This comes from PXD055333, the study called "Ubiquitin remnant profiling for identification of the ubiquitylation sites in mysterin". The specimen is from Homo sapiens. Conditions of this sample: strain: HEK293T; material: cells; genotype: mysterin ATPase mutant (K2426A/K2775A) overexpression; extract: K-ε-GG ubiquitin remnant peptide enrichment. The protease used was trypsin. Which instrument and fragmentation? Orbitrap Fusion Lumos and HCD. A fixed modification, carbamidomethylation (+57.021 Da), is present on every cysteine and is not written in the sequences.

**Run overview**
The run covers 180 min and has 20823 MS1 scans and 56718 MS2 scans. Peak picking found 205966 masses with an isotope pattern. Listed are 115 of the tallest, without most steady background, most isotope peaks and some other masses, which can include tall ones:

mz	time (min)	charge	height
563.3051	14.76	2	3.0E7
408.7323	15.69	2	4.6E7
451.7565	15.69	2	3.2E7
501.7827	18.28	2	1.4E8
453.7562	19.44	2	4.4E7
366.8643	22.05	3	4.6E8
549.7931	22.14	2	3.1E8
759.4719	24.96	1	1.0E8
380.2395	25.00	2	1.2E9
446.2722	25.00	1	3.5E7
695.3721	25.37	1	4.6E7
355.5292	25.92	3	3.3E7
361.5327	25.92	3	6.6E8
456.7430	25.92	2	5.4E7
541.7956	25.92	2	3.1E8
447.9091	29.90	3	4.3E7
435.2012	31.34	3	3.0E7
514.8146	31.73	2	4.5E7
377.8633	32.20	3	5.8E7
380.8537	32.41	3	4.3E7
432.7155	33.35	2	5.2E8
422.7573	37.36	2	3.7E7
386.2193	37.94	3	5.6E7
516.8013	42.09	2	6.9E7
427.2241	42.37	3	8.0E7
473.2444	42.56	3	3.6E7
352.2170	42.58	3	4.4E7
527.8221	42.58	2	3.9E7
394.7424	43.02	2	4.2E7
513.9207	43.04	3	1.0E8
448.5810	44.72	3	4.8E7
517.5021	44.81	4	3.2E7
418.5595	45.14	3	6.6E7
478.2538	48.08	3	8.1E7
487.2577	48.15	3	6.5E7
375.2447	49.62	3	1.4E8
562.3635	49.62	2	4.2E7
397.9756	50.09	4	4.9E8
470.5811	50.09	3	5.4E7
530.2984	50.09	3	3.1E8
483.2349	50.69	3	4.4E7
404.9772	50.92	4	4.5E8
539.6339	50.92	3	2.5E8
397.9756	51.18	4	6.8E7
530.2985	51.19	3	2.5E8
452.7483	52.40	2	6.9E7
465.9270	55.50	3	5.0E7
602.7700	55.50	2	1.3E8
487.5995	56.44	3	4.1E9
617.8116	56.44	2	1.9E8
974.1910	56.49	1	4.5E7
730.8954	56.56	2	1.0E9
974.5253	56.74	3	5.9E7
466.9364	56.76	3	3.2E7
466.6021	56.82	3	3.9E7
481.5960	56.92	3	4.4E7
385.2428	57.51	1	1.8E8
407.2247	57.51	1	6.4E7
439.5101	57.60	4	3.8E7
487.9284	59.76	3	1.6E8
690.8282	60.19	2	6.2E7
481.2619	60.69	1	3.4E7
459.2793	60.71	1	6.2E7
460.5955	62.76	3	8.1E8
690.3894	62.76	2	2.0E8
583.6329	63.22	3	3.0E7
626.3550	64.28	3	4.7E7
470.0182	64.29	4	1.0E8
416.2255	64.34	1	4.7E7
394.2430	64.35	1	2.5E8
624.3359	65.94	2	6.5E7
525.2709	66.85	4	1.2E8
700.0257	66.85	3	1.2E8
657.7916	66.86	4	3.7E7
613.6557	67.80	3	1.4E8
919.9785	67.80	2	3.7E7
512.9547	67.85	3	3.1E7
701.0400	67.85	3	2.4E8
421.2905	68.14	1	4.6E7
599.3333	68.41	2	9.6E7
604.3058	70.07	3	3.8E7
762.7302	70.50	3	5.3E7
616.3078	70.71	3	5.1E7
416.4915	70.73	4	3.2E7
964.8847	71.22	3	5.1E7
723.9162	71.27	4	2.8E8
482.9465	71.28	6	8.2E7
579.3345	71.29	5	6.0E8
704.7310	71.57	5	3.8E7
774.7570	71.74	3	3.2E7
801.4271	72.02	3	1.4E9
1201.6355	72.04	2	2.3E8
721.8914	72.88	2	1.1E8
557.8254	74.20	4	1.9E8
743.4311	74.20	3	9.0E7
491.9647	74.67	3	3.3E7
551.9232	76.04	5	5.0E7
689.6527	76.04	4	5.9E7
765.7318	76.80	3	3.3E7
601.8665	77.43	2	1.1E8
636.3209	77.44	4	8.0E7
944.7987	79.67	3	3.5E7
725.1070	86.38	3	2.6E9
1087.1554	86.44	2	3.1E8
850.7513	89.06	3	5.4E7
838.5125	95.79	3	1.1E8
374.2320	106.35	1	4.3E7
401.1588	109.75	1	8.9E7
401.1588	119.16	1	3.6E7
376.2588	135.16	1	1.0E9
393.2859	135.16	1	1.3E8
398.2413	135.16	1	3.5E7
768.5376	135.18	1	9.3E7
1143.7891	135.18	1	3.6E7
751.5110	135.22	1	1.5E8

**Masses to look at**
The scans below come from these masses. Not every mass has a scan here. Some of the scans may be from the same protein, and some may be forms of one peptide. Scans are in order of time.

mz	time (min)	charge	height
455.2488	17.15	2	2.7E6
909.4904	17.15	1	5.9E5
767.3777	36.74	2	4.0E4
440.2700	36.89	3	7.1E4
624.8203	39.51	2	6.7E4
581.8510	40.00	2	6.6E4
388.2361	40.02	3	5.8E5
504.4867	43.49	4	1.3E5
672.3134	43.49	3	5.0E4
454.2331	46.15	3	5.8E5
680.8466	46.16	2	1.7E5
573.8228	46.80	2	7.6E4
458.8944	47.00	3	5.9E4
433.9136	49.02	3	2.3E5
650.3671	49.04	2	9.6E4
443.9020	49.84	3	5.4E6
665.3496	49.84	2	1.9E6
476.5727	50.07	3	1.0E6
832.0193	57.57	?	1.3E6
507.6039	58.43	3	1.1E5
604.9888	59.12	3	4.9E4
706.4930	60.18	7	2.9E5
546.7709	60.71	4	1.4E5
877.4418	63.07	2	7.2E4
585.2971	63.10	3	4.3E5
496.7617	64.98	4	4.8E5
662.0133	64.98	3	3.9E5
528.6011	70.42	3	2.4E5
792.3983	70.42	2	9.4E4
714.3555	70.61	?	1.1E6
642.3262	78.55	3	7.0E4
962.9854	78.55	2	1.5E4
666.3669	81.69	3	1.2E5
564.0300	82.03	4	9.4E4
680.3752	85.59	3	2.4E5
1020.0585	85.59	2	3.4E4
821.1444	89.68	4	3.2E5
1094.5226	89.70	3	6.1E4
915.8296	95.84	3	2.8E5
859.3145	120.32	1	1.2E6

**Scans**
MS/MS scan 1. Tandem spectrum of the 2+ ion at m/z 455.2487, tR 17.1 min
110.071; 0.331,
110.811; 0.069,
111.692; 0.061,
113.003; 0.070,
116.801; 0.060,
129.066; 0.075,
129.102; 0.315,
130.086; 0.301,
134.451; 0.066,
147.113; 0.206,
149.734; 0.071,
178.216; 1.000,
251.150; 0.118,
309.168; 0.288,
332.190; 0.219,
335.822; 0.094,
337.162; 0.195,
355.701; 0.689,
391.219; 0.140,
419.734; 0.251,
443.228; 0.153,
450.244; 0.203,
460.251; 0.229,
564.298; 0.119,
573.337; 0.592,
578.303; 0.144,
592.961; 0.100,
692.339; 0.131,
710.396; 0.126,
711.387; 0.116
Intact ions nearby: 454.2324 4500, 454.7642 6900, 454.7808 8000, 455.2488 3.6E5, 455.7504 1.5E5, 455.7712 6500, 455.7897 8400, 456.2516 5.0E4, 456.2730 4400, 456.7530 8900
Likeliest peptide: AGAHLQGGAK (confidence 99%)
Fragment ions:
110.071; 0.331 "immonium H",
110.811; 0.069 "none",
111.692; 0.061 "none",
113.003; 0.070 "none",
116.801; 0.060 "none",
129.066; 0.075 "b(2)+",
129.102; 0.315 "y(1)-H2O+",
130.086; 0.301 "y(1)-NH3+",
134.451; 0.066 "none",
147.113; 0.206 "y(1)+",
149.734; 0.071 "none",
178.216; 1.000 "none",
251.150; 0.118 "internal-HL",
309.168; 0.288 "a(4)+",
332.190; 0.219 "y(4)+",
335.822; 0.094 "none",
337.162; 0.195 "b(4)+",
355.701; 0.689 "y(7)++",
391.219; 0.140 "y(8)++",
419.734; 0.251 "y(9)++",
443.228; 0.153 "y(5)-NH3+",
450.244; 0.203 "b(5)+",
460.251; 0.229 "y(5)+",
564.298; 0.119 "none",
573.337; 0.592 "y(6)+",
578.303; 0.144 "b(6)+",
592.961; 0.100 "none",
692.339; 0.131 "b(8)+",
710.396; 0.126 "y(7)+",
711.387; 0.116 "none"

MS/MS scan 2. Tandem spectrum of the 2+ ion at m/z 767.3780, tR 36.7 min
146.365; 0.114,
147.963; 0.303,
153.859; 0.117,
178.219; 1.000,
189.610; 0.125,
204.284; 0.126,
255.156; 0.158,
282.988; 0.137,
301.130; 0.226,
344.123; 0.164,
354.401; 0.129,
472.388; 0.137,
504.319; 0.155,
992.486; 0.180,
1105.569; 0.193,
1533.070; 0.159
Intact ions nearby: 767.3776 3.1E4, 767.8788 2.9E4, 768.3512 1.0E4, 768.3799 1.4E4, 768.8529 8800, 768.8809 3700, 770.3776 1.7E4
Likeliest peptide: YHQIGSGK[GG]CEIK (confidence 70%); else YHQIGSGKCEIK[GG] (confidence 20%)
Localization is not certain.
Fragment ions for the first candidate:
146.365; 0.114 "none",
147.963; 0.303 "none",
153.859; 0.117 "none",
178.219; 1.000 "none",
189.610; 0.125 "none",
204.284; 0.126 "none",
255.156; 0.158 "none",
282.988; 0.137 "none",
301.130; 0.226 "b(2)+",
344.123; 0.164 "none",
354.401; 0.129 "none",
472.388; 0.137 "none",
504.319; 0.155 "none",
992.486; 0.180 "y(8)+",
1105.569; 0.193 "y(9)+",
1533.070; 0.159 "none"

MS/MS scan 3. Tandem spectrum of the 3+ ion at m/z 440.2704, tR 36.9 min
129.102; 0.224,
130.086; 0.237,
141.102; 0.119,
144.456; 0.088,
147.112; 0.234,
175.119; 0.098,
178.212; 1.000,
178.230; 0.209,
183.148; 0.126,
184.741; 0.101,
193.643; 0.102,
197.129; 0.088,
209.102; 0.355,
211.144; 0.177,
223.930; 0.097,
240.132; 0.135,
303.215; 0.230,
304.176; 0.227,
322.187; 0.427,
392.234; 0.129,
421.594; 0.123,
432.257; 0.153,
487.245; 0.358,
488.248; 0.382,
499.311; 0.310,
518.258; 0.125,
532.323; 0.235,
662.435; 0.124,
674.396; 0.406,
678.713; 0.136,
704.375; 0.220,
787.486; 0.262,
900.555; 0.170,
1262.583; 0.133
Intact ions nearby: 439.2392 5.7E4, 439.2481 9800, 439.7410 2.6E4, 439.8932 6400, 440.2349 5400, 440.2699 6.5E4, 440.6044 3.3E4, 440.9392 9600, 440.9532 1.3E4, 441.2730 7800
Likeliest peptide: HAIPIIK[GG]EKR (confidence 99%)
Fragment ions:
129.102; 0.224 "none",
130.086; 0.237 "none",
141.102; 0.119 "none",
144.456; 0.088 "none",
147.112; 0.234 "none",
175.119; 0.098 "y(1)+",
178.212; 1.000 "none",
178.230; 0.209 "none",
183.148; 0.126 "none",
184.741; 0.101 "none",
193.643; 0.102 "none",
197.129; 0.088 "none",
209.102; 0.355 "b(2)+",
211.144; 0.177 "none",
223.930; 0.097 "none",
240.132; 0.135 "none",
303.215; 0.230 "y(2)+",
304.176; 0.227 "b(3)-H2O+",
322.187; 0.427 "b(3)+",
392.234; 0.129 "none",
421.594; 0.123 "none",
432.257; 0.153 "y(3)+",
487.245; 0.358 "none",
488.248; 0.382 "none",
499.311; 0.310 "y(7)++",
518.258; 0.125 "none",
532.323; 0.235 "b(5)+",
662.435; 0.124 "none",
674.396; 0.406 "y(4)+",
678.713; 0.136 "none",
704.375; 0.220 "none",
787.486; 0.262 "y(5)+",
900.555; 0.170 "y(6)+",
1262.583; 0.133 "none"

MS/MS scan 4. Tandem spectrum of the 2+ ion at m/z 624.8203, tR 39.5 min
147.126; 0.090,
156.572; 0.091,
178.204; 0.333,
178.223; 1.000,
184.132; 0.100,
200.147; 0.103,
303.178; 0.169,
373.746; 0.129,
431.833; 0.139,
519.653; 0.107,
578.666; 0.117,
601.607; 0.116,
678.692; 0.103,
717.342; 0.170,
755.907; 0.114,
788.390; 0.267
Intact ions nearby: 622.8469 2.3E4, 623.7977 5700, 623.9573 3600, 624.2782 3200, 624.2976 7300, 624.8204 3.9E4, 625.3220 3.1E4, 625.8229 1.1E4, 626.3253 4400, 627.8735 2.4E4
Likeliest peptide: FAK[GG]AIADDQR (confidence 90%)
Fragment ions:
147.126; 0.090 "none",
156.572; 0.091 "none",
178.204; 0.333 "none",
178.223; 1.000 "none",
184.132; 0.100 "none",
200.147; 0.103 "none",
303.178; 0.169 "y(2)+",
373.746; 0.129 "none",
431.833; 0.139 "none",
519.653; 0.107 "none",
578.666; 0.117 "none",
601.607; 0.116 "none",
678.692; 0.103 "none",
717.342; 0.170 "y(6)+",
755.907; 0.114 "none",
788.390; 0.267 "y(7)+"

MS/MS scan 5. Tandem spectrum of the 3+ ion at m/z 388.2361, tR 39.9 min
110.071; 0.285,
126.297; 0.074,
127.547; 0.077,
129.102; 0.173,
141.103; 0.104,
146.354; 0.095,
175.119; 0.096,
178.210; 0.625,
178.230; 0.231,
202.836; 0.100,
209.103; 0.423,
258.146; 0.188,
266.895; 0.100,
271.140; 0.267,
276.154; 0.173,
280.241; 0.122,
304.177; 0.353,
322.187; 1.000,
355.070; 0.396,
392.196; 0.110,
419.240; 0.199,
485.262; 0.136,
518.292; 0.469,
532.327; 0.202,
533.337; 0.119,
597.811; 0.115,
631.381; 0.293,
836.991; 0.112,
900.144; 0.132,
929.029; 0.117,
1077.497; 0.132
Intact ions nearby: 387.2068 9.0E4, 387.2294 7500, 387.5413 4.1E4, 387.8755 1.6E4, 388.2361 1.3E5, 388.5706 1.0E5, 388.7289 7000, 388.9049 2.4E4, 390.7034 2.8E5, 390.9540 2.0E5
Relative to scan 3, this peptide measures about 156.10 Da lighter. The peaks in common include scan 3's b(2)+, b(3)+ and b(5)+. Moved by the same mass: scan 3's y(3)+ to 276.154 (y(2)+ here), y(4)+ to 518.292 (y(3)+ here), y(5)+ to 631.381 (y(4)+ here).
Likeliest peptide: HAIPIIK[GG]EK (confidence 99%)
Fragment ions:
110.071; 0.285 "immonium H",
126.297; 0.074 "none",
127.547; 0.077 "none",
129.102; 0.173 "y(1)-H2O+",
141.103; 0.104 "none",
146.354; 0.095 "none",
175.119; 0.096 "none",
178.210; 0.625 "none",
178.230; 0.231 "none",
202.836; 0.100 "none",
209.103; 0.423 "b(2)+",
258.146; 0.188 "y(2)-H2O+",
266.895; 0.100 "none",
271.140; 0.267 "none",
276.154; 0.173 "y(2)+",
280.241; 0.122 "none",
304.177; 0.353 "b(3)-H2O+",
322.187; 1.000 "b(3)+",
355.070; 0.396 "none",
392.196; 0.110 "none",
419.240; 0.199 "b(4)+",
485.262; 0.136 "none",
518.292; 0.469 "y(3)+",
532.327; 0.202 "b(5)+",
533.337; 0.119 "none",
597.811; 0.115 "none",
631.381; 0.293 "y(4)+",
836.991; 0.112 "none",
900.144; 0.132 "none",
929.029; 0.117 "none",
1077.497; 0.132 "none"

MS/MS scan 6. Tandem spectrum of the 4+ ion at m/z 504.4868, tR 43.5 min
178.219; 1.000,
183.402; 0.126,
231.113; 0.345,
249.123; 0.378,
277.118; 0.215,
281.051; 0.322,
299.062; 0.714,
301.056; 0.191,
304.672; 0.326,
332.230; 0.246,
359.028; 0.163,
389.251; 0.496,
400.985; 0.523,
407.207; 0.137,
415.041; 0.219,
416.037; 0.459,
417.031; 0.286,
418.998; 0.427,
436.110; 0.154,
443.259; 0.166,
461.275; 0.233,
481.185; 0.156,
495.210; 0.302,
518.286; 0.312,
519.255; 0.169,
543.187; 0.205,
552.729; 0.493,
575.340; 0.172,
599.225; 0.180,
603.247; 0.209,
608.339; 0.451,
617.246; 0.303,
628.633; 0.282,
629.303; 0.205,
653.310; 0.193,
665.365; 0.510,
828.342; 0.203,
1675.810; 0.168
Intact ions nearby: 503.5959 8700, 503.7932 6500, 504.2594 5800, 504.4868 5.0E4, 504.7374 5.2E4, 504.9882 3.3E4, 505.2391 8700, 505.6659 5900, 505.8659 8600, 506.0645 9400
Likeliest peptide: EFEKDKDDDEVFEK[GG]K (confidence 85%)
Fragment ions:
178.219; 1.000 "none",
183.402; 0.126 "none",
231.113; 0.345 "none",
249.123; 0.378 "a(2)+",
277.118; 0.215 "b(2)+",
281.051; 0.322 "none",
299.062; 0.714 "none",
301.056; 0.191 "none",
304.672; 0.326 "none",
332.230; 0.246 "none",
359.028; 0.163 "none",
389.251; 0.496 "y(2)+",
400.985; 0.523 "none",
407.207; 0.137 "none",
415.041; 0.219 "none",
416.037; 0.459 "none",
417.031; 0.286 "none",
418.998; 0.427 "none",
436.110; 0.154 "none",
443.259; 0.166 "none",
461.275; 0.233 "none",
481.185; 0.156 "none",
495.210; 0.302 "b(8)-H2O++",
518.286; 0.312 "y(3)+",
519.255; 0.169 "internal-FEK[GG]",
543.187; 0.205 "none",
552.729; 0.493 "b(9)-H2O++",
575.340; 0.172 "none",
599.225; 0.180 "none",
603.247; 0.209 "none",
608.339; 0.451 "none",
617.246; 0.303 "b(10)-H2O++",
628.633; 0.282 "none",
629.303; 0.205 "y(14)+++",
653.310; 0.193 "none",
665.365; 0.510 "y(4)+",
828.342; 0.203 "none",
1675.810; 0.168 "none"

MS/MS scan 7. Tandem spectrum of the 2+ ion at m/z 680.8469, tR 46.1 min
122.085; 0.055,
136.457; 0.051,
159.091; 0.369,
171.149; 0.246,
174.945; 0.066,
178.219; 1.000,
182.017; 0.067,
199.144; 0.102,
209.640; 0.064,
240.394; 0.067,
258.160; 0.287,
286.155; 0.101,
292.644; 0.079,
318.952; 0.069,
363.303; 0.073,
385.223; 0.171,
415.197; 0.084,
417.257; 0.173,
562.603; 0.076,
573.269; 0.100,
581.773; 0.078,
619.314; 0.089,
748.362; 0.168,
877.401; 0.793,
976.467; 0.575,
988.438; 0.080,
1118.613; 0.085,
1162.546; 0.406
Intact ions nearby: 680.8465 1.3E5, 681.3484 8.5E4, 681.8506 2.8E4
Likeliest peptide: VVWVEESDK[GG]R (confidence 99%)
Fragment ions:
122.085; 0.055 "none",
136.457; 0.051 "none",
159.091; 0.369 "immonium W",
171.149; 0.246 "a(2)+",
174.945; 0.066 "none",
178.219; 1.000 "none",
182.017; 0.067 "none",
199.144; 0.102 "b(2)+",
209.640; 0.064 "none",
240.394; 0.067 "none",
258.160; 0.287 "internal-VW-CO",
286.155; 0.101 "internal-VW",
292.644; 0.079 "none",
318.952; 0.069 "none",
363.303; 0.073 "none",
385.223; 0.171 "b(3)+",
415.197; 0.084 "internal-WVE",
417.257; 0.173 "y(2)+",
562.603; 0.076 "none",
573.269; 0.100 "y(8)-NH3++",
581.773; 0.078 "y(8)++",
619.314; 0.089 "y(4)+",
748.362; 0.168 "y(5)+",
877.401; 0.793 "y(6)+",
976.467; 0.575 "y(7)+",
988.438; 0.080 "none",
1118.613; 0.085 "none",
1162.546; 0.406 "y(8)+"

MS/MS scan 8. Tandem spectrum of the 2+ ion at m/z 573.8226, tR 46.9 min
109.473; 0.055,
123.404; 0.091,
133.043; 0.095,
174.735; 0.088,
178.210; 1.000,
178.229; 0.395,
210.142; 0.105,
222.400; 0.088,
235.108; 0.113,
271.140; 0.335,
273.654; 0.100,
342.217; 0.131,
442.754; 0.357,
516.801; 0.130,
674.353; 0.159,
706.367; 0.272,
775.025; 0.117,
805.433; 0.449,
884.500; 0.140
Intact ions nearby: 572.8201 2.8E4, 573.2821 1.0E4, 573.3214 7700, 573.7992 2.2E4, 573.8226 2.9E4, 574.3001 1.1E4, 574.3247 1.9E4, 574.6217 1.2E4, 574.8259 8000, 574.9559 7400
Likeliest peptide: VK[GG]VGVNGFGR (confidence 60%)
Fragment ions:
109.473; 0.055 "none",
123.404; 0.091 "none",
133.043; 0.095 "none",
174.735; 0.088 "none",
178.210; 1.000 "none",
178.229; 0.395 "none",
210.142; 0.105 "none",
222.400; 0.088 "none",
235.108; 0.113 "none",
271.140; 0.335 "internal-GVN",
273.654; 0.100 "none",
342.217; 0.131 "b(2)+",
442.754; 0.357 "none",
516.801; 0.130 "none",
674.353; 0.159 "none",
706.367; 0.272 "y(7)+",
775.025; 0.117 "none",
805.433; 0.449 "y(8)+",
884.500; 0.140 "none"

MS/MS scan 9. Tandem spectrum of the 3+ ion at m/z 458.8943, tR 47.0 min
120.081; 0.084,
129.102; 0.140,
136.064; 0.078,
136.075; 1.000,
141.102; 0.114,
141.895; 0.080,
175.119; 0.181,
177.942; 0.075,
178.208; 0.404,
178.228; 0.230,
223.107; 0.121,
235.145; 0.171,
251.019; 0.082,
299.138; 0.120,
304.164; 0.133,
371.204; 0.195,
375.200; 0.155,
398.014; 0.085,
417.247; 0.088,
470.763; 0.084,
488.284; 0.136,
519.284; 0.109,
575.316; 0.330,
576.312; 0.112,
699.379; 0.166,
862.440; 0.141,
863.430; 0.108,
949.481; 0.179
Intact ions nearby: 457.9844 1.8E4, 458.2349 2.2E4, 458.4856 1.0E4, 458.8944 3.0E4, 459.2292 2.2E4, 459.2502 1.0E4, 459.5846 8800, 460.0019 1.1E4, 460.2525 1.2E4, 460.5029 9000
Likeliest peptide: no reliable match

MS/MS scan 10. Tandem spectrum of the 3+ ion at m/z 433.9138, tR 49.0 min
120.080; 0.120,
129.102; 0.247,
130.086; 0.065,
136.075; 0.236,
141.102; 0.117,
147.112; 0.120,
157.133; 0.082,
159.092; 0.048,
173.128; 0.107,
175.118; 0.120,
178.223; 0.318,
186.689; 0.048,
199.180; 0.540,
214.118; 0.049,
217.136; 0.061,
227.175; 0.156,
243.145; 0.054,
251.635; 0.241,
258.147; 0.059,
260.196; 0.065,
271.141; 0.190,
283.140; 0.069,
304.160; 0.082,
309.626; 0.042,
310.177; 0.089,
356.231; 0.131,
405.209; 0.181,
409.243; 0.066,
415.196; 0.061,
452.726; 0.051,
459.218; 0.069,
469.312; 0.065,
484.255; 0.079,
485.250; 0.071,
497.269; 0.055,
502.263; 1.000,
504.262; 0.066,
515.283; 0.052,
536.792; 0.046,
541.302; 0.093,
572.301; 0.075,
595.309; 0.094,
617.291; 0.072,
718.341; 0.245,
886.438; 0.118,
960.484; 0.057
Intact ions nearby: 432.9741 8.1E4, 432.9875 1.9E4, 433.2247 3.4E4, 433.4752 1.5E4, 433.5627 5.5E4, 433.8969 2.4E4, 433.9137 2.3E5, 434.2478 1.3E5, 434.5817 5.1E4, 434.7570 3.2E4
Likeliest peptide: LLLK[GG]TDPTER (confidence 99%)
Fragment ions:
120.080; 0.120 "none",
129.102; 0.247 "none",
130.086; 0.065 "none",
136.075; 0.236 "none",
141.102; 0.117 "none",
147.112; 0.120 "none",
157.133; 0.082 "none",
159.092; 0.048 "none",
173.128; 0.107 "none",
175.118; 0.120 "y(1)+",
178.223; 0.318 "none",
186.689; 0.048 "none",
199.180; 0.540 "a(2)+",
214.118; 0.049 "none",
217.136; 0.061 "none",
227.175; 0.156 "b(2)+",
243.145; 0.054 "none",
251.635; 0.241 "y(4)++",
258.147; 0.059 "none",
260.196; 0.065 "none",
271.141; 0.190 "none",
283.140; 0.069 "none",
304.160; 0.082 "y(2)+",
309.626; 0.042 "none",
310.177; 0.089 "none",
356.231; 0.131 "internal-LK[GG]",
405.209; 0.181 "y(3)+",
409.243; 0.066 "none",
415.196; 0.061 "none",
452.726; 0.051 "none",
459.218; 0.069 "internal-K[GG]TD",
469.312; 0.065 "internal-LLK[GG]",
484.255; 0.079 "y(4)-H2O+",
485.250; 0.071 "none",
497.269; 0.055 "none",
502.263; 1.000 "y(4)+",
504.262; 0.066 "none",
515.283; 0.052 "none",
536.792; 0.046 "none",
541.302; 0.093 "none",
572.301; 0.075 "internal-LK[GG]TD",
595.309; 0.094 "none",
617.291; 0.072 "y(5)+",
718.341; 0.245 "y(6)+",
886.438; 0.118 "none",
960.484; 0.057 "y(7)+"

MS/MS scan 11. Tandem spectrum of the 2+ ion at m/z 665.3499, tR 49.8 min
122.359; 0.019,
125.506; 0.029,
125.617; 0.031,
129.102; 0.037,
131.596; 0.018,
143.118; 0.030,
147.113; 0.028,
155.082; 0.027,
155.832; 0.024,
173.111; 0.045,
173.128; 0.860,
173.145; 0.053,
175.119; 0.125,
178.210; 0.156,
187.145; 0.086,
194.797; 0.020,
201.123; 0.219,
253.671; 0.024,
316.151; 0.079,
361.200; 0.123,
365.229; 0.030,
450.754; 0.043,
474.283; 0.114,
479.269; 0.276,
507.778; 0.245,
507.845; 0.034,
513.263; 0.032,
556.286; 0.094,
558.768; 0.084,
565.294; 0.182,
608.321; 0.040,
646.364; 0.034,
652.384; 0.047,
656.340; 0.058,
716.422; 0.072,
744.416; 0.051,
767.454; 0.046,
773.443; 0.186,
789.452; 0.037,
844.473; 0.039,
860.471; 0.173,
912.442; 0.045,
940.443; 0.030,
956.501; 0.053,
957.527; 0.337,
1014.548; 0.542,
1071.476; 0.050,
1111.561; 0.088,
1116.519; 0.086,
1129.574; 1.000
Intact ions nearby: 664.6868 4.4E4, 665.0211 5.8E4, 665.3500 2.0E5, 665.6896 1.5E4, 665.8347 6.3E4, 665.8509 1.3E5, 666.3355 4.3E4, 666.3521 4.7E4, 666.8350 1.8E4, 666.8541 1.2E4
Likeliest peptide: TVDGPSGK[GG]LWR (confidence 99%)
Fragment ions:
122.359; 0.019 "none",
125.506; 0.029 "none",
125.617; 0.031 "none",
129.102; 0.037 "none",
131.596; 0.018 "none",
143.118; 0.030 "none",
147.113; 0.028 "none",
155.082; 0.027 "internal-GP",
155.832; 0.024 "none",
173.111; 0.045 "none",
173.128; 0.860 "a(2)+",
173.145; 0.053 "none",
175.119; 0.125 "y(1)+",
178.210; 0.156 "none",
187.145; 0.086 "none",
194.797; 0.020 "none",
201.123; 0.219 "b(2)+",
253.671; 0.024 "none",
316.151; 0.079 "b(3)+",
361.200; 0.123 "y(2)+",
365.229; 0.030 "none",
450.754; 0.043 "none",
474.283; 0.114 "y(3)+",
479.269; 0.276 "y(7)++",
507.778; 0.245 "y(8)++",
507.845; 0.034 "none",
513.263; 0.032 "none",
556.286; 0.094 "y(9)-H2O++",
558.768; 0.084 "none",
565.294; 0.182 "y(9)++",
608.321; 0.040 "none",
646.364; 0.034 "none",
652.384; 0.047 "none",
656.340; 0.058 "p-H2O++",
716.422; 0.072 "y(4)+",
744.416; 0.051 "none",
767.454; 0.046 "none",
773.443; 0.186 "y(5)+",
789.452; 0.037 "none",
844.473; 0.039 "none",
860.471; 0.173 "y(6)+",
912.442; 0.045 "none",
940.443; 0.030 "none",
956.501; 0.053 "none",
957.527; 0.337 "y(7)+",
1014.548; 0.542 "y(8)+",
1071.476; 0.050 "none",
1111.561; 0.088 "y(9)-H2O+",
1116.519; 0.086 "none",
1129.574; 1.000 "y(9)+"

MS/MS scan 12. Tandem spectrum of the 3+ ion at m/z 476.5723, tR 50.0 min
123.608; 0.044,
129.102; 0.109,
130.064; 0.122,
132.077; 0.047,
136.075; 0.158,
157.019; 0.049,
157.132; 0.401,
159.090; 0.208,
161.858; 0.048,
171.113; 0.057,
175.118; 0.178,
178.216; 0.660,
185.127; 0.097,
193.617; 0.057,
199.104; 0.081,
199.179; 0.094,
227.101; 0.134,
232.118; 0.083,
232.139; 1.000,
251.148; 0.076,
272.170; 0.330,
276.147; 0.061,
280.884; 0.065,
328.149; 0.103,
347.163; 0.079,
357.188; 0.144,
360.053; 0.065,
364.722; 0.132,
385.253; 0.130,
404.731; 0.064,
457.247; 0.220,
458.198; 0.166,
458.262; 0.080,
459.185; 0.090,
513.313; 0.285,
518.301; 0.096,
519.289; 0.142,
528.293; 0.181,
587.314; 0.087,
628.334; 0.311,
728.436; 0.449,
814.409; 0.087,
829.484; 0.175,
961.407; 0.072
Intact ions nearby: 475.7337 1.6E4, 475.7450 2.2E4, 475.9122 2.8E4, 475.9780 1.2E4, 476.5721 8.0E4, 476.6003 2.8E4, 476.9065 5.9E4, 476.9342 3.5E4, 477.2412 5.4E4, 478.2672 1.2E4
Likeliest peptide: NK[GG]EQWDQLPR (confidence 99%)
Fragment ions:
123.608; 0.044 "none",
129.102; 0.109 "none",
130.064; 0.122 "none",
132.077; 0.047 "none",
136.075; 0.158 "none",
157.019; 0.049 "none",
157.132; 0.401 "none",
159.090; 0.208 "immonium W",
161.858; 0.048 "none",
171.113; 0.057 "none",
175.118; 0.178 "y(1)+",
178.216; 0.660 "none",
185.127; 0.097 "none",
193.617; 0.057 "none",
199.104; 0.081 "none",
199.179; 0.094 "none",
227.101; 0.134 "none",
232.118; 0.083 "none",
232.139; 1.000 "none",
251.148; 0.076 "none",
272.170; 0.330 "y(2)+",
276.147; 0.061 "none",
280.884; 0.065 "none",
328.149; 0.103 "none",
347.163; 0.079 "none",
357.188; 0.144 "b(2)+",
360.053; 0.065 "none",
364.722; 0.132 "none",
385.253; 0.130 "y(3)+",
404.731; 0.064 "none",
457.247; 0.220 "none",
458.198; 0.166 "b(6)++",
458.262; 0.080 "none",
459.185; 0.090 "none",
513.313; 0.285 "y(4)+",
518.301; 0.096 "none",
519.289; 0.142 "none",
528.293; 0.181 "none",
587.314; 0.087 "none",
628.334; 0.311 "y(5)+",
728.436; 0.449 "none",
814.409; 0.087 "y(6)+",
829.484; 0.175 "none",
961.407; 0.072 "none"

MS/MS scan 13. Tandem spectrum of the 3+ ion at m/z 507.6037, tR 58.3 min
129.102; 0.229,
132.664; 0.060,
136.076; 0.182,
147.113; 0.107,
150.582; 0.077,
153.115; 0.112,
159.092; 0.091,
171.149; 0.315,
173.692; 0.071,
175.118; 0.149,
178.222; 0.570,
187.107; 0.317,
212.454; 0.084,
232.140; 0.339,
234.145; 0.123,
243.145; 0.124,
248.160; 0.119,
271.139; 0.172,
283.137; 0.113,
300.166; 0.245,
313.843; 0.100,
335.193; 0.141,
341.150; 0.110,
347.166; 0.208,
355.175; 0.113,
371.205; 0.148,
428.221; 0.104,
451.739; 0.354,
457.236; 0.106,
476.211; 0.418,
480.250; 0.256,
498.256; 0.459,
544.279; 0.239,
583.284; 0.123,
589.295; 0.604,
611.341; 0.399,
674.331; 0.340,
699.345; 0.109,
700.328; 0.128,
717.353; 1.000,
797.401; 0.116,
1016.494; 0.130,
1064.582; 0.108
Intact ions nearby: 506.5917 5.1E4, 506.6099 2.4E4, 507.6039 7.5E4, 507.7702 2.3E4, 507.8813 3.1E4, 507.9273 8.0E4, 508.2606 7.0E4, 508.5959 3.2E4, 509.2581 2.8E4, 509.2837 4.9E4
Likeliest peptide: DVK[GG]PENLLYTSK (confidence 99%)
Fragment ions:
129.102; 0.229 "y(1)-H2O+",
132.664; 0.060 "none",
136.076; 0.182 "immonium Y",
147.113; 0.107 "y(1)+",
150.582; 0.077 "none",
153.115; 0.112 "none",
159.092; 0.091 "y(3)-H2O++",
171.149; 0.315 "none",
173.692; 0.071 "none",
175.118; 0.149 "none",
178.222; 0.570 "none",
187.107; 0.317 "a(2)+",
212.454; 0.084 "none",
232.140; 0.339 "none",
234.145; 0.123 "y(2)+",
243.145; 0.124 "none",
248.160; 0.119 "none",
271.139; 0.172 "none",
283.137; 0.113 "none",
300.166; 0.245 "none",
313.843; 0.100 "none",
335.193; 0.141 "y(3)+",
341.150; 0.110 "none",
347.166; 0.208 "none",
355.175; 0.113 "none",
371.205; 0.148 "none",
428.221; 0.104 "none",
451.739; 0.354 "none",
457.236; 0.106 "b(3)+",
476.211; 0.418 "none",
480.250; 0.256 "y(4)-H2O+",
498.256; 0.459 "y(4)+",
544.279; 0.239 "none",
583.284; 0.123 "internal-K[GG]PEN",
589.295; 0.604 "none",
611.341; 0.399 "y(5)+",
674.331; 0.340 "none",
699.345; 0.109 "none",
700.328; 0.128 "none",
717.353; 1.000 "none",
797.401; 0.116 "none",
1016.494; 0.130 "none",
1064.582; 0.108 "none"

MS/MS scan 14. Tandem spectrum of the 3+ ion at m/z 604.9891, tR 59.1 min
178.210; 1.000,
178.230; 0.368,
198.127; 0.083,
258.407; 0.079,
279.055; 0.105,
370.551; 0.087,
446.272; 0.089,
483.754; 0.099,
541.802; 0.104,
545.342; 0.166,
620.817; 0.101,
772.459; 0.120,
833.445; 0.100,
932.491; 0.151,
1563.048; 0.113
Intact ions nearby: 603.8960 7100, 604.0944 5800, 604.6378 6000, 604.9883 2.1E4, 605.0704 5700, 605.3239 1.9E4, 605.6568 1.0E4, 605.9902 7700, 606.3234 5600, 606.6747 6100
Likeliest peptide: FGK[GG]THPVCNLVASLR (confidence 90%)
Fragment ions:
178.210; 1.000 "none",
178.230; 0.368 "none",
198.127; 0.083 "none",
258.407; 0.079 "none",
279.055; 0.105 "none",
370.551; 0.087 "none",
446.272; 0.089 "y(4)+",
483.754; 0.099 "none",
541.802; 0.104 "none",
545.342; 0.166 "y(5)+",
620.817; 0.101 "none",
772.459; 0.120 "y(7)+",
833.445; 0.100 "y(14)++",
932.491; 0.151 "y(8)+",
1563.048; 0.113 "none"

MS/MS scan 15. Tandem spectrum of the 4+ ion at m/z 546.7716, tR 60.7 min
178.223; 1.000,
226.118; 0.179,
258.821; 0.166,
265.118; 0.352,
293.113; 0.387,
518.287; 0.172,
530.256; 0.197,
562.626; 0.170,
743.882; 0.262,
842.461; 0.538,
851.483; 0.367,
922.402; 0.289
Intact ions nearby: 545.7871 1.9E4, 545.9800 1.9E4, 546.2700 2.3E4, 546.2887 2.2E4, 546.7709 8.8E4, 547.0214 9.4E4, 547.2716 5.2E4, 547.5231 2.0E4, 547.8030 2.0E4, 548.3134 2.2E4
Likeliest peptide: YEYK[GG]SDQWKPLNLEEK (confidence 80%); else YEYKSDQWK[GG]PLNLEEK (confidence 5%)
Localization is not certain.
Fragment ions for the first candidate:
178.223; 1.000 "none",
226.118; 0.179 "none",
258.821; 0.166 "none",
265.118; 0.352 "a(2)+",
293.113; 0.387 "b(2)+",
518.287; 0.172 "y(4)+",
530.256; 0.197 "none",
562.626; 0.170 "none",
743.882; 0.262 "y(12)++",
842.461; 0.538 "y(7)+",
851.483; 0.367 "none",
922.402; 0.289 "none"

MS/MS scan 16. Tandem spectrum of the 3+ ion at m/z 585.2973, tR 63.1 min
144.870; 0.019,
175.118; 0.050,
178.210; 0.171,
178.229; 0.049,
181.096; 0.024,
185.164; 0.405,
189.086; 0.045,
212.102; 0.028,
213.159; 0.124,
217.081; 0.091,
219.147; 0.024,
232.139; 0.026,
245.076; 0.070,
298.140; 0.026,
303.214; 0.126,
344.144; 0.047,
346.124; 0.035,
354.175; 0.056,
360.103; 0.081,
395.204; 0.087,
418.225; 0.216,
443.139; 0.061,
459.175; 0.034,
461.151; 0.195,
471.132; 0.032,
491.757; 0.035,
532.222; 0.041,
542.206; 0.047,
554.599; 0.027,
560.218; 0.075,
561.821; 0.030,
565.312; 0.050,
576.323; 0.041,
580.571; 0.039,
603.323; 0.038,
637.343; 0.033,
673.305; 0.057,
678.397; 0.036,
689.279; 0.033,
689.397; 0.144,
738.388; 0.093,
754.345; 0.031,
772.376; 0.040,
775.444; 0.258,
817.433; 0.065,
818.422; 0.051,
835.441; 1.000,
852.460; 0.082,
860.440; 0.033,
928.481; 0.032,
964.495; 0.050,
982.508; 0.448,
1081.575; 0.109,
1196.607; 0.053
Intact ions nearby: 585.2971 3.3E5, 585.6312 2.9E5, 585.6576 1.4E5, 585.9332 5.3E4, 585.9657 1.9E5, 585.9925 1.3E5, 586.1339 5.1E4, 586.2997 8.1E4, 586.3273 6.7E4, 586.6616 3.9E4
Likeliest peptide: LVTDEDVFPTK[GG]YGR (confidence 99%)
Fragment ions:
144.870; 0.019 "none",
175.118; 0.050 "y(1)+",
178.210; 0.171 "none",
178.229; 0.049 "none",
181.096; 0.024 "none",
185.164; 0.405 "a(2)+",
189.086; 0.045 "internal-TD-CO",
212.102; 0.028 "none",
213.159; 0.124 "b(2)+",
217.081; 0.091 "internal-TD",
219.147; 0.024 "none",
232.139; 0.026 "y(2)+",
245.076; 0.070 "internal-DE",
298.140; 0.026 "none",
303.214; 0.126 "none",
344.144; 0.047 "internal-EDV",
346.124; 0.035 "internal-TDE",
354.175; 0.056 "none",
360.103; 0.081 "internal-DED",
395.204; 0.087 "y(3)+",
418.225; 0.216 "y(6)++",
443.139; 0.061 "none",
459.175; 0.034 "none",
461.151; 0.195 "internal-TDED",
471.132; 0.032 "none",
491.757; 0.035 "y(7)++",
532.222; 0.041 "none",
542.206; 0.047 "none",
554.599; 0.027 "none",
560.218; 0.075 "none",
561.821; 0.030 "none",
565.312; 0.050 "none",
576.323; 0.041 "none",
580.571; 0.039 "none",
603.323; 0.038 "none",
637.343; 0.033 "y(4)+",
673.305; 0.057 "b(6)+",
678.397; 0.036 "none",
689.279; 0.033 "none",
689.397; 0.144 "none",
738.388; 0.093 "y(5)+",
754.345; 0.031 "none",
772.376; 0.040 "b(7)+",
775.444; 0.258 "none",
817.433; 0.065 "y(6)-H2O+",
818.422; 0.051 "y(6)-NH3+",
835.441; 1.000 "y(6)+",
852.460; 0.082 "none",
860.440; 0.033 "none",
928.481; 0.032 "none",
964.495; 0.050 "y(7)-H2O+",
982.508; 0.448 "y(7)+",
1081.575; 0.109 "y(8)+",
1196.607; 0.053 "y(9)+"

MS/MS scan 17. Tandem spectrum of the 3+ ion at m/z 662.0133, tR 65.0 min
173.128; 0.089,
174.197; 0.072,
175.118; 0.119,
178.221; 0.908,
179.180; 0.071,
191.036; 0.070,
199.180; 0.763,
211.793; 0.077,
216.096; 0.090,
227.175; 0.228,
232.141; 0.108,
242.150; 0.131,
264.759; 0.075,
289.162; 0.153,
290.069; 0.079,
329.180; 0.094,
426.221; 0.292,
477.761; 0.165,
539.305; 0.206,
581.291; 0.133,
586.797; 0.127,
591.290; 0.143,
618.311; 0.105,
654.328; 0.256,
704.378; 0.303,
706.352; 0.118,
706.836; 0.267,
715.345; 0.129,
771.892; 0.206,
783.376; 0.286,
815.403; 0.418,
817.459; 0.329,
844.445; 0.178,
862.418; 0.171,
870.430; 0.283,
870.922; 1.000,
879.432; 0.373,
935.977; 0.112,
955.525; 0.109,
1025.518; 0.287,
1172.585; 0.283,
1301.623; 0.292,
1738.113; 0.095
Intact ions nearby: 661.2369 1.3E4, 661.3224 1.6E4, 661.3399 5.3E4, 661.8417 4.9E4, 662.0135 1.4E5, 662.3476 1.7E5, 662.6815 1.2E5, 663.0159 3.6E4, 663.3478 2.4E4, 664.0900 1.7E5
Likeliest peptide: LIQSLQEFK[GG]EDIHNR (confidence 99%)
Fragment ions:
173.128; 0.089 "none",
174.197; 0.072 "none",
175.118; 0.119 "y(1)+",
178.221; 0.908 "none",
179.180; 0.071 "none",
191.036; 0.070 "none",
199.180; 0.763 "a(2)+",
211.793; 0.077 "none",
216.096; 0.090 "internal-QS",
227.175; 0.228 "b(2)+",
232.141; 0.108 "none",
242.150; 0.131 "internal-IQ",
264.759; 0.075 "none",
289.162; 0.153 "y(2)+",
290.069; 0.079 "none",
329.180; 0.094 "internal-IQS",
426.221; 0.292 "y(3)+",
477.761; 0.165 "none",
539.305; 0.206 "y(4)+",
581.291; 0.133 "none",
586.797; 0.127 "y(8)++",
591.290; 0.143 "none",
618.311; 0.105 "none",
654.328; 0.256 "y(5)+",
704.378; 0.303 "none",
706.352; 0.118 "none",
706.836; 0.267 "y(10)-NH3++",
715.345; 0.129 "y(10)++",
771.892; 0.206 "y(11)++",
783.376; 0.286 "y(6)+",
815.403; 0.418 "y(12)++",
817.459; 0.329 "none",
844.445; 0.178 "none",
862.418; 0.171 "none",
870.430; 0.283 "y(13)-H2O++",
870.922; 1.000 "y(13)-NH3++",
879.432; 0.373 "y(13)++",
935.977; 0.112 "y(14)++",
955.525; 0.109 "none",
1025.518; 0.287 "y(7)+",
1172.585; 0.283 "y(8)+",
1301.623; 0.292 "y(9)+",
1738.113; 0.095 "none"

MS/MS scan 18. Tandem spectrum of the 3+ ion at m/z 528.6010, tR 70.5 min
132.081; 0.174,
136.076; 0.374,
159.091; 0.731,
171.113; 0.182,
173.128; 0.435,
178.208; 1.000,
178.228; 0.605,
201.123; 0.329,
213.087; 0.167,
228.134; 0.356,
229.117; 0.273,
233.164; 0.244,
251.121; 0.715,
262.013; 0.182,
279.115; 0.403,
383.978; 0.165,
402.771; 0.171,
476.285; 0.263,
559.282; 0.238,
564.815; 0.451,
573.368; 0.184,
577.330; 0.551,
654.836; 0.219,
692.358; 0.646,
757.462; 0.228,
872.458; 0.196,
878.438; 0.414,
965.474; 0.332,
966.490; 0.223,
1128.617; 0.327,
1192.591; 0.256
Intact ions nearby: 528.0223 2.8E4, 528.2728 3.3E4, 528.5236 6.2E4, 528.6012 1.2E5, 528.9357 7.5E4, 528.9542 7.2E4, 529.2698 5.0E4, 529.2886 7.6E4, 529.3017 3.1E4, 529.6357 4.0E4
Likeliest peptide: MFIGGLSWDTSK[GG]K (confidence 85%); else MFIGGLSWDTSKK[GG] (confidence 15%)
Localization is not certain.
Fragment ions for the first candidate:
132.081; 0.174 "none",
136.076; 0.374 "none",
159.091; 0.731 "immonium W",
171.113; 0.182 "internal-IG",
173.128; 0.435 "internal-LS-CO",
178.208; 1.000 "none",
178.228; 0.605 "none",
201.123; 0.329 "internal-LS",
213.087; 0.167 "none",
228.134; 0.356 "internal-IGG",
229.117; 0.273 "none",
233.164; 0.244 "none",
251.121; 0.715 "a(2)+",
262.013; 0.182 "none",
279.115; 0.403 "b(2)+",
383.978; 0.165 "none",
402.771; 0.171 "none",
476.285; 0.263 "y(3)+",
559.282; 0.238 "y(9)-H2O++",
564.815; 0.451 "none",
573.368; 0.184 "none",
577.330; 0.551 "y(4)+",
654.836; 0.219 "none",
692.358; 0.646 "y(5)+",
757.462; 0.228 "none",
872.458; 0.196 "none",
878.438; 0.414 "y(6)+",
965.474; 0.332 "y(7)+",
966.490; 0.223 "none",
1128.617; 0.327 "none",
1192.591; 0.256 "y(10)+"

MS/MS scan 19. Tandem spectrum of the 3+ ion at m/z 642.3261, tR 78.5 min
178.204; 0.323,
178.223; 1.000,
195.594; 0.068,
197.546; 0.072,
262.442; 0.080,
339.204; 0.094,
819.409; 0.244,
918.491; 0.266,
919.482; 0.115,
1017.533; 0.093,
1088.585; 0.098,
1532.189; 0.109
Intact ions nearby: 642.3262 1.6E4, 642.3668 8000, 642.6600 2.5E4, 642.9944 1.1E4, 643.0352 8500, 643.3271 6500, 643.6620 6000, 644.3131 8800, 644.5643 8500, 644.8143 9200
Likeliest peptide: EAALSYMAAVVNANMK[GG]K (confidence 85%)
Fragment ions:
178.204; 0.323 "none",
178.223; 1.000 "none",
195.594; 0.068 "none",
197.546; 0.072 "none",
262.442; 0.080 "none",
339.204; 0.094 "none",
819.409; 0.244 "y(6)+",
918.491; 0.266 "y(7)+",
919.482; 0.115 "none",
1017.533; 0.093 "y(8)+",
1088.585; 0.098 "y(9)+",
1532.189; 0.109 "none"

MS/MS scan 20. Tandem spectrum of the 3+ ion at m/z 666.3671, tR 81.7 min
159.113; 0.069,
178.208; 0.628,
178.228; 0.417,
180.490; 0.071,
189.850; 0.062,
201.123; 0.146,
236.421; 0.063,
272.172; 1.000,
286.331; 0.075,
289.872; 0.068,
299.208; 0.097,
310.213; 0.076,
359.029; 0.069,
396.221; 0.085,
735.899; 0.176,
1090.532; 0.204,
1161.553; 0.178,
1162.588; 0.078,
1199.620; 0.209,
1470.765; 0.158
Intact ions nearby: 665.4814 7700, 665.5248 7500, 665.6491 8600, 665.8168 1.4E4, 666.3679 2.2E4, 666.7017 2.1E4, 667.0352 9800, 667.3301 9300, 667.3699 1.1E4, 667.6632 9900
Likeliest peptide: ISVGGLPVLASMTK[GG]AADPR (confidence 90%)
Fragment ions:
159.113; 0.069 "none",
178.208; 0.628 "none",
178.228; 0.417 "none",
180.490; 0.071 "none",
189.850; 0.062 "none",
201.123; 0.146 "b(2)+",
236.421; 0.063 "none",
272.172; 1.000 "y(2)+",
286.331; 0.075 "none",
289.872; 0.068 "none",
299.208; 0.097 "none",
310.213; 0.076 "internal-LPV",
359.029; 0.069 "none",
396.221; 0.085 "b(5)-H2O+",
735.899; 0.176 "y(13)++",
1090.532; 0.204 "y(9)+",
1161.553; 0.178 "y(10)+",
1162.588; 0.078 "none",
1199.620; 0.209 "none",
1470.765; 0.158 "y(13)+"

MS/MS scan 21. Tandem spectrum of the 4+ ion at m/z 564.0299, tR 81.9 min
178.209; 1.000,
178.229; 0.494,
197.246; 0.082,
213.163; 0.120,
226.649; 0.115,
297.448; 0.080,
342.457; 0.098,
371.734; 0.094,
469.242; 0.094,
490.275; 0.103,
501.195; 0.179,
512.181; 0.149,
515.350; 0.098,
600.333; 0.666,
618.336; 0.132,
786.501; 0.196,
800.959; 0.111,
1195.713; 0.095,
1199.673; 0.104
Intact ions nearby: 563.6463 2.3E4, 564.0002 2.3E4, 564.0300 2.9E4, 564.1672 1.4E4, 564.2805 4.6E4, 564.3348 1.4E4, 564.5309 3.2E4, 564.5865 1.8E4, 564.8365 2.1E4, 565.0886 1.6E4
Likeliest peptide: HTMMFSATFPK[GG]EIQMLAR (confidence 60%)
Fragment ions:
178.209; 1.000 "none",
178.229; 0.494 "none",
197.246; 0.082 "none",
213.163; 0.120 "none",
226.649; 0.115 "none",
297.448; 0.080 "none",
342.457; 0.098 "none",
371.734; 0.094 "none",
469.242; 0.094 "internal-PK[GG]E",
490.275; 0.103 "y(4)+",
501.195; 0.179 "b(4)+",
512.181; 0.149 "none",
515.350; 0.098 "none",
600.333; 0.666 "y(9)++",
618.336; 0.132 "y(5)+",
786.501; 0.196 "none",
800.959; 0.111 "none",
1195.713; 0.095 "none",
1199.673; 0.104 "y(9)+"

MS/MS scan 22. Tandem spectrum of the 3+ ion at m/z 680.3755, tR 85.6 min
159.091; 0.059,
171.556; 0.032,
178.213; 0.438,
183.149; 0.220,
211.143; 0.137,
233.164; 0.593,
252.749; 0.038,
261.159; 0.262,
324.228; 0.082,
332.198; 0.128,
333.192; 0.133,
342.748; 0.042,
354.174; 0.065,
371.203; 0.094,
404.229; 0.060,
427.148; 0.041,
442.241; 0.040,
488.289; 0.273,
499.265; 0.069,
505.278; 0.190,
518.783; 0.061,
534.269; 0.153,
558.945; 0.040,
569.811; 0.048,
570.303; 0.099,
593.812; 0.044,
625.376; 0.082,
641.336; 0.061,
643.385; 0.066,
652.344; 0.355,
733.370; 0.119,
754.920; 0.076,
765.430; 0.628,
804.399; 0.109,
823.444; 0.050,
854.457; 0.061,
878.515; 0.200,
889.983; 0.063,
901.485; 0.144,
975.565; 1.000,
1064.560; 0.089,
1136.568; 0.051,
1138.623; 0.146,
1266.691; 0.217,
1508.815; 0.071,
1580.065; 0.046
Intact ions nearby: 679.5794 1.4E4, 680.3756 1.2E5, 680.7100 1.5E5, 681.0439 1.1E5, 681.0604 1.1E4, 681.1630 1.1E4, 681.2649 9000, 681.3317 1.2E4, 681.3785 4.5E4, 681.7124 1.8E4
Likeliest peptide: FLAAQK[GG]GAYPIIFTAWK (confidence 99%)
Fragment ions:
159.091; 0.059 "immonium W",
171.556; 0.032 "none",
178.213; 0.438 "none",
183.149; 0.220 "internal-PI-CO",
211.143; 0.137 "internal-PI",
233.164; 0.593 "a(2)+",
252.749; 0.038 "none",
261.159; 0.262 "b(2)+",
324.228; 0.082 "internal-PII",
332.198; 0.128 "b(3)+",
333.192; 0.133 "y(2)+",
342.748; 0.042 "none",
354.174; 0.065 "none",
371.203; 0.094 "internal-QK[GG]",
404.229; 0.060 "y(3)+",
427.148; 0.041 "none",
442.241; 0.040 "b(8)-H2O++",
488.289; 0.273 "y(8)++",
499.265; 0.069 "internal-AQK[GG]G",
505.278; 0.190 "y(4)+",
518.783; 0.061 "none",
534.269; 0.153 "internal-K[GG]GAY",
558.945; 0.040 "none",
569.811; 0.048 "y(9)++",
570.303; 0.099 "none",
593.812; 0.044 "none",
625.376; 0.082 "none",
641.336; 0.061 "none",
643.385; 0.066 "internal-PIIFTA",
652.344; 0.355 "y(5)+",
733.370; 0.119 "none",
754.920; 0.076 "y(12)++",
765.430; 0.628 "y(6)+",
804.399; 0.109 "none",
823.444; 0.050 "none",
854.457; 0.061 "y(14)++",
878.515; 0.200 "y(7)+",
889.983; 0.063 "y(15)++",
901.485; 0.144 "b(8)+",
975.565; 1.000 "y(8)+",
1064.560; 0.089 "b(9)+",
1136.568; 0.051 "none",
1138.623; 0.146 "y(9)+",
1266.691; 0.217 "y(11)+",
1508.815; 0.071 "y(12)+",
1580.065; 0.046 "none"

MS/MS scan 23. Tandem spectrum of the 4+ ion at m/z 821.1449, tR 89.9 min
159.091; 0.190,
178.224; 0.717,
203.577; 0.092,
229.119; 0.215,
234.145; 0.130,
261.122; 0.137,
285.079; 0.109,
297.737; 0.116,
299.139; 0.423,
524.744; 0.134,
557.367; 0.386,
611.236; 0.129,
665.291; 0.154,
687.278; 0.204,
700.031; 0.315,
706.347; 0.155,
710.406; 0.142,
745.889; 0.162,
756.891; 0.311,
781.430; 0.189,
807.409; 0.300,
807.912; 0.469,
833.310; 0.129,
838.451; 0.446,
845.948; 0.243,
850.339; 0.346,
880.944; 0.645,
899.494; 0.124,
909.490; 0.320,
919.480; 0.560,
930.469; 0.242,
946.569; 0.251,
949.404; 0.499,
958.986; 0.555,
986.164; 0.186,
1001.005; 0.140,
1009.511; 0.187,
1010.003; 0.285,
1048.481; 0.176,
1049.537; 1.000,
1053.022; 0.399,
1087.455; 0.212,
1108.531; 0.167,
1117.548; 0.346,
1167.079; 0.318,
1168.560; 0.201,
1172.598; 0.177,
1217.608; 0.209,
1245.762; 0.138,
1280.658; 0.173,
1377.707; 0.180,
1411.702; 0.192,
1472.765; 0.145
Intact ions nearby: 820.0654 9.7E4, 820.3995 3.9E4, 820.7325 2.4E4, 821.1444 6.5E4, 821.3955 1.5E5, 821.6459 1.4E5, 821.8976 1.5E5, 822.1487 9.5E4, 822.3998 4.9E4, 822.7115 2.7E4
Likeliest peptide: WGDAGAEYVVESTGVFTTMEK[GG]AGAHLQGGAK (confidence 99%)
Fragment ions:
159.091; 0.190 "immonium W",
178.224; 0.717 "none",
203.577; 0.092 "none",
229.119; 0.215 "internal-VE",
234.145; 0.130 "none",
261.122; 0.137 "none",
285.079; 0.109 "none",
297.737; 0.116 "none",
299.139; 0.423 "none",
524.744; 0.134 "none",
557.367; 0.386 "none",
611.236; 0.129 "none",
665.291; 0.154 "none",
687.278; 0.204 "b(7)+",
700.031; 0.315 "none",
706.347; 0.155 "y(13)++",
710.406; 0.142 "y(7)+",
745.889; 0.162 "none",
756.891; 0.311 "y(14)++",
781.430; 0.189 "y(8)+",
807.409; 0.300 "y(15)++",
807.912; 0.469 "y(15)++ isotope",
833.310; 0.129 "none",
838.451; 0.446 "y(9)+",
845.948; 0.243 "none",
850.339; 0.346 "b(8)+",
880.944; 0.645 "y(16)++",
899.494; 0.124 "none",
909.490; 0.320 "y(10)+",
919.480; 0.560 "none",
930.469; 0.242 "y(17)++",
946.569; 0.251 "none",
949.404; 0.499 "b(9)+",
958.986; 0.555 "y(18)++",
986.164; 0.186 "none",
1001.005; 0.140 "y(19)-NH3++",
1009.511; 0.187 "y(19)++",
1010.003; 0.285 "none",
1048.481; 0.176 "b(10)+",
1049.537; 1.000 "none",
1053.022; 0.399 "y(20)++",
1087.455; 0.212 "none",
1108.531; 0.167 "y(21)-H2O++",
1117.548; 0.346 "y(21)++",
1167.079; 0.318 "y(22)++",
1168.560; 0.201 "none",
1172.598; 0.177 "none",
1217.608; 0.209 "none",
1245.762; 0.138 "none",
1280.658; 0.173 "y(12)+",
1377.707; 0.180 "none",
1411.702; 0.192 "y(13)+",
1472.765; 0.145 "none"

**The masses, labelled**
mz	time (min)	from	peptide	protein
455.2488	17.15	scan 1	AGAHLQGGAK	GAPDH
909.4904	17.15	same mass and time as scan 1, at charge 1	AGAHLQGGAK	GAPDH
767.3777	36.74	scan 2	YHQIGSGK[GG]CEIK (site uncertain)	HNRNPDL
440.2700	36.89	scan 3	HAIPIIK[GG]EKR	DDX3X
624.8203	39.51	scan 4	FAK[GG]AIADDQR	UBE4B
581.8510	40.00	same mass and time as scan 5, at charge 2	HAIPIIK[GG]EK	DDX3X
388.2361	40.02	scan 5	HAIPIIK[GG]EK	DDX3X
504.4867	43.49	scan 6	EFEKDKDDDEVFEK[GG]K	EIF4G1
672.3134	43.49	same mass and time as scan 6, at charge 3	EFEKDKDDDEVFEK[GG]K	EIF4G1
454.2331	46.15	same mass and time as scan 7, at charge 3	VVWVEESDK[GG]R	DDX3X
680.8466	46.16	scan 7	VVWVEESDK[GG]R	DDX3X
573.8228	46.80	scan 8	VK[GG]VGVNGFGR (uncertain)	GAPDH, if the peptide is right
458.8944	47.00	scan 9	unknown	-
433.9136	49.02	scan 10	LLLK[GG]TDPTER	MAPKAPK3
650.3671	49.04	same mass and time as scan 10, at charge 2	LLLK[GG]TDPTER	MAPKAPK3
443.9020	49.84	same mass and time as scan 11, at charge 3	TVDGPSGK[GG]LWR	GAPDH
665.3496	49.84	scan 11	TVDGPSGK[GG]LWR	GAPDH
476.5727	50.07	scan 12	NK[GG]EQWDQLPR	UBE4B
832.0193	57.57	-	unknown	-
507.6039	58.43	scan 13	DVK[GG]PENLLYTSK	MAPKAPK3 (or a close relative)
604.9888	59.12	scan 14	FGK[GG]THPVCNLVASLR	UBE4B
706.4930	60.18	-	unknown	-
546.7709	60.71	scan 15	YEYK[GG]SDQWKPLNLEEK (site uncertain)	EIF4G1
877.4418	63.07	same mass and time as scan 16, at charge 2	LVTDEDVFPTK[GG]YGR	MOB2
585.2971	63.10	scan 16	LVTDEDVFPTK[GG]YGR	MOB2
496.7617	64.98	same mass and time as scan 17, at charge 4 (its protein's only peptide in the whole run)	LIQSLQEFK[GG]EDIHNR	TCEAL9 (rests on one peptide)
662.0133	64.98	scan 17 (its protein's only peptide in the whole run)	LIQSLQEFK[GG]EDIHNR	TCEAL9 (rests on one peptide)
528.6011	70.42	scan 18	MFIGGLSWDTSK[GG]K (site uncertain)	HNRNPDL
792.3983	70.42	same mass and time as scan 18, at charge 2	MFIGGLSWDTSK[GG]K (site uncertain)	HNRNPDL
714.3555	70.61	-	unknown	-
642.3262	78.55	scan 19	EAALSYMAAVVNANMK[GG]K	UBE4B
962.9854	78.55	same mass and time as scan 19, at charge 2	EAALSYMAAVVNANMK[GG]K	UBE4B
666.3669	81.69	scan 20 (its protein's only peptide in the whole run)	ISVGGLPVLASMTK[GG]AADPR	CANT1 (rests on one peptide)
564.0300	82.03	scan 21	HTMMFSATFPK[GG]EIQMLAR (uncertain)	DDX3X (or a close relative), if the peptide is right
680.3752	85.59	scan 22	FLAAQK[GG]GAYPIIFTAWK	ARMC6
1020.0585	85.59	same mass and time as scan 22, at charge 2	FLAAQK[GG]GAYPIIFTAWK	ARMC6
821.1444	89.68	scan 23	WGDAGAEYVVESTGVFTTMEK[GG]AGAHLQGGAK	GAPDH
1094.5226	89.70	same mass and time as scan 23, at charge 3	WGDAGAEYVVESTGVFTTMEK[GG]AGAHLQGGAK	GAPDH
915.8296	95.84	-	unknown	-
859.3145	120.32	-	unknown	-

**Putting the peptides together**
- Scans 1, 11 and 23: 3 peptides of Glyceraldehyde-3-phosphate dehydrogenase (GAPDH, P04406). These scans cover residues 87-117 and 187-197 of its 335 residues. Scan 8 may belong here too.
- Scans 2 and 18: 2 peptides of Heterogeneous nuclear ribonucleoprotein D-like (HNRNPDL, O14979). These scans cover residues 150-162 and 295-306 of its 420 residues.
- Scans 3, 5 and 7: 3 peptides of ATP-dependent RNA helicase DDX3X (DDX3X, O00571). These scans cover residues 209-218 and 419-428 of its 662 residues. Scan 21 may belong here too.
- Scans 4, 12, 14 and 19: 4 peptides of Ubiquitin conjugation factor E4 B (UBE4B, O95155). These scans cover residues 556-570, 655-671, 1057-1066 and 1167-1176 of its 1302 residues.
- Scans 6 and 15: 2 peptides of Eukaryotic translation initiation factor 4 gamma 1 (EIF4G1, Q04637). These scans cover residues 594-609 and 850-864 of its 1599 residues.
- Scans 10 and 13: 2 peptides of MAP kinase-activated protein kinase 3 (MAPKAPK3, Q16644). These scans cover residues 166-177 and 283-292 of its 382 residues. 1 of the peptides could also come from a close relative.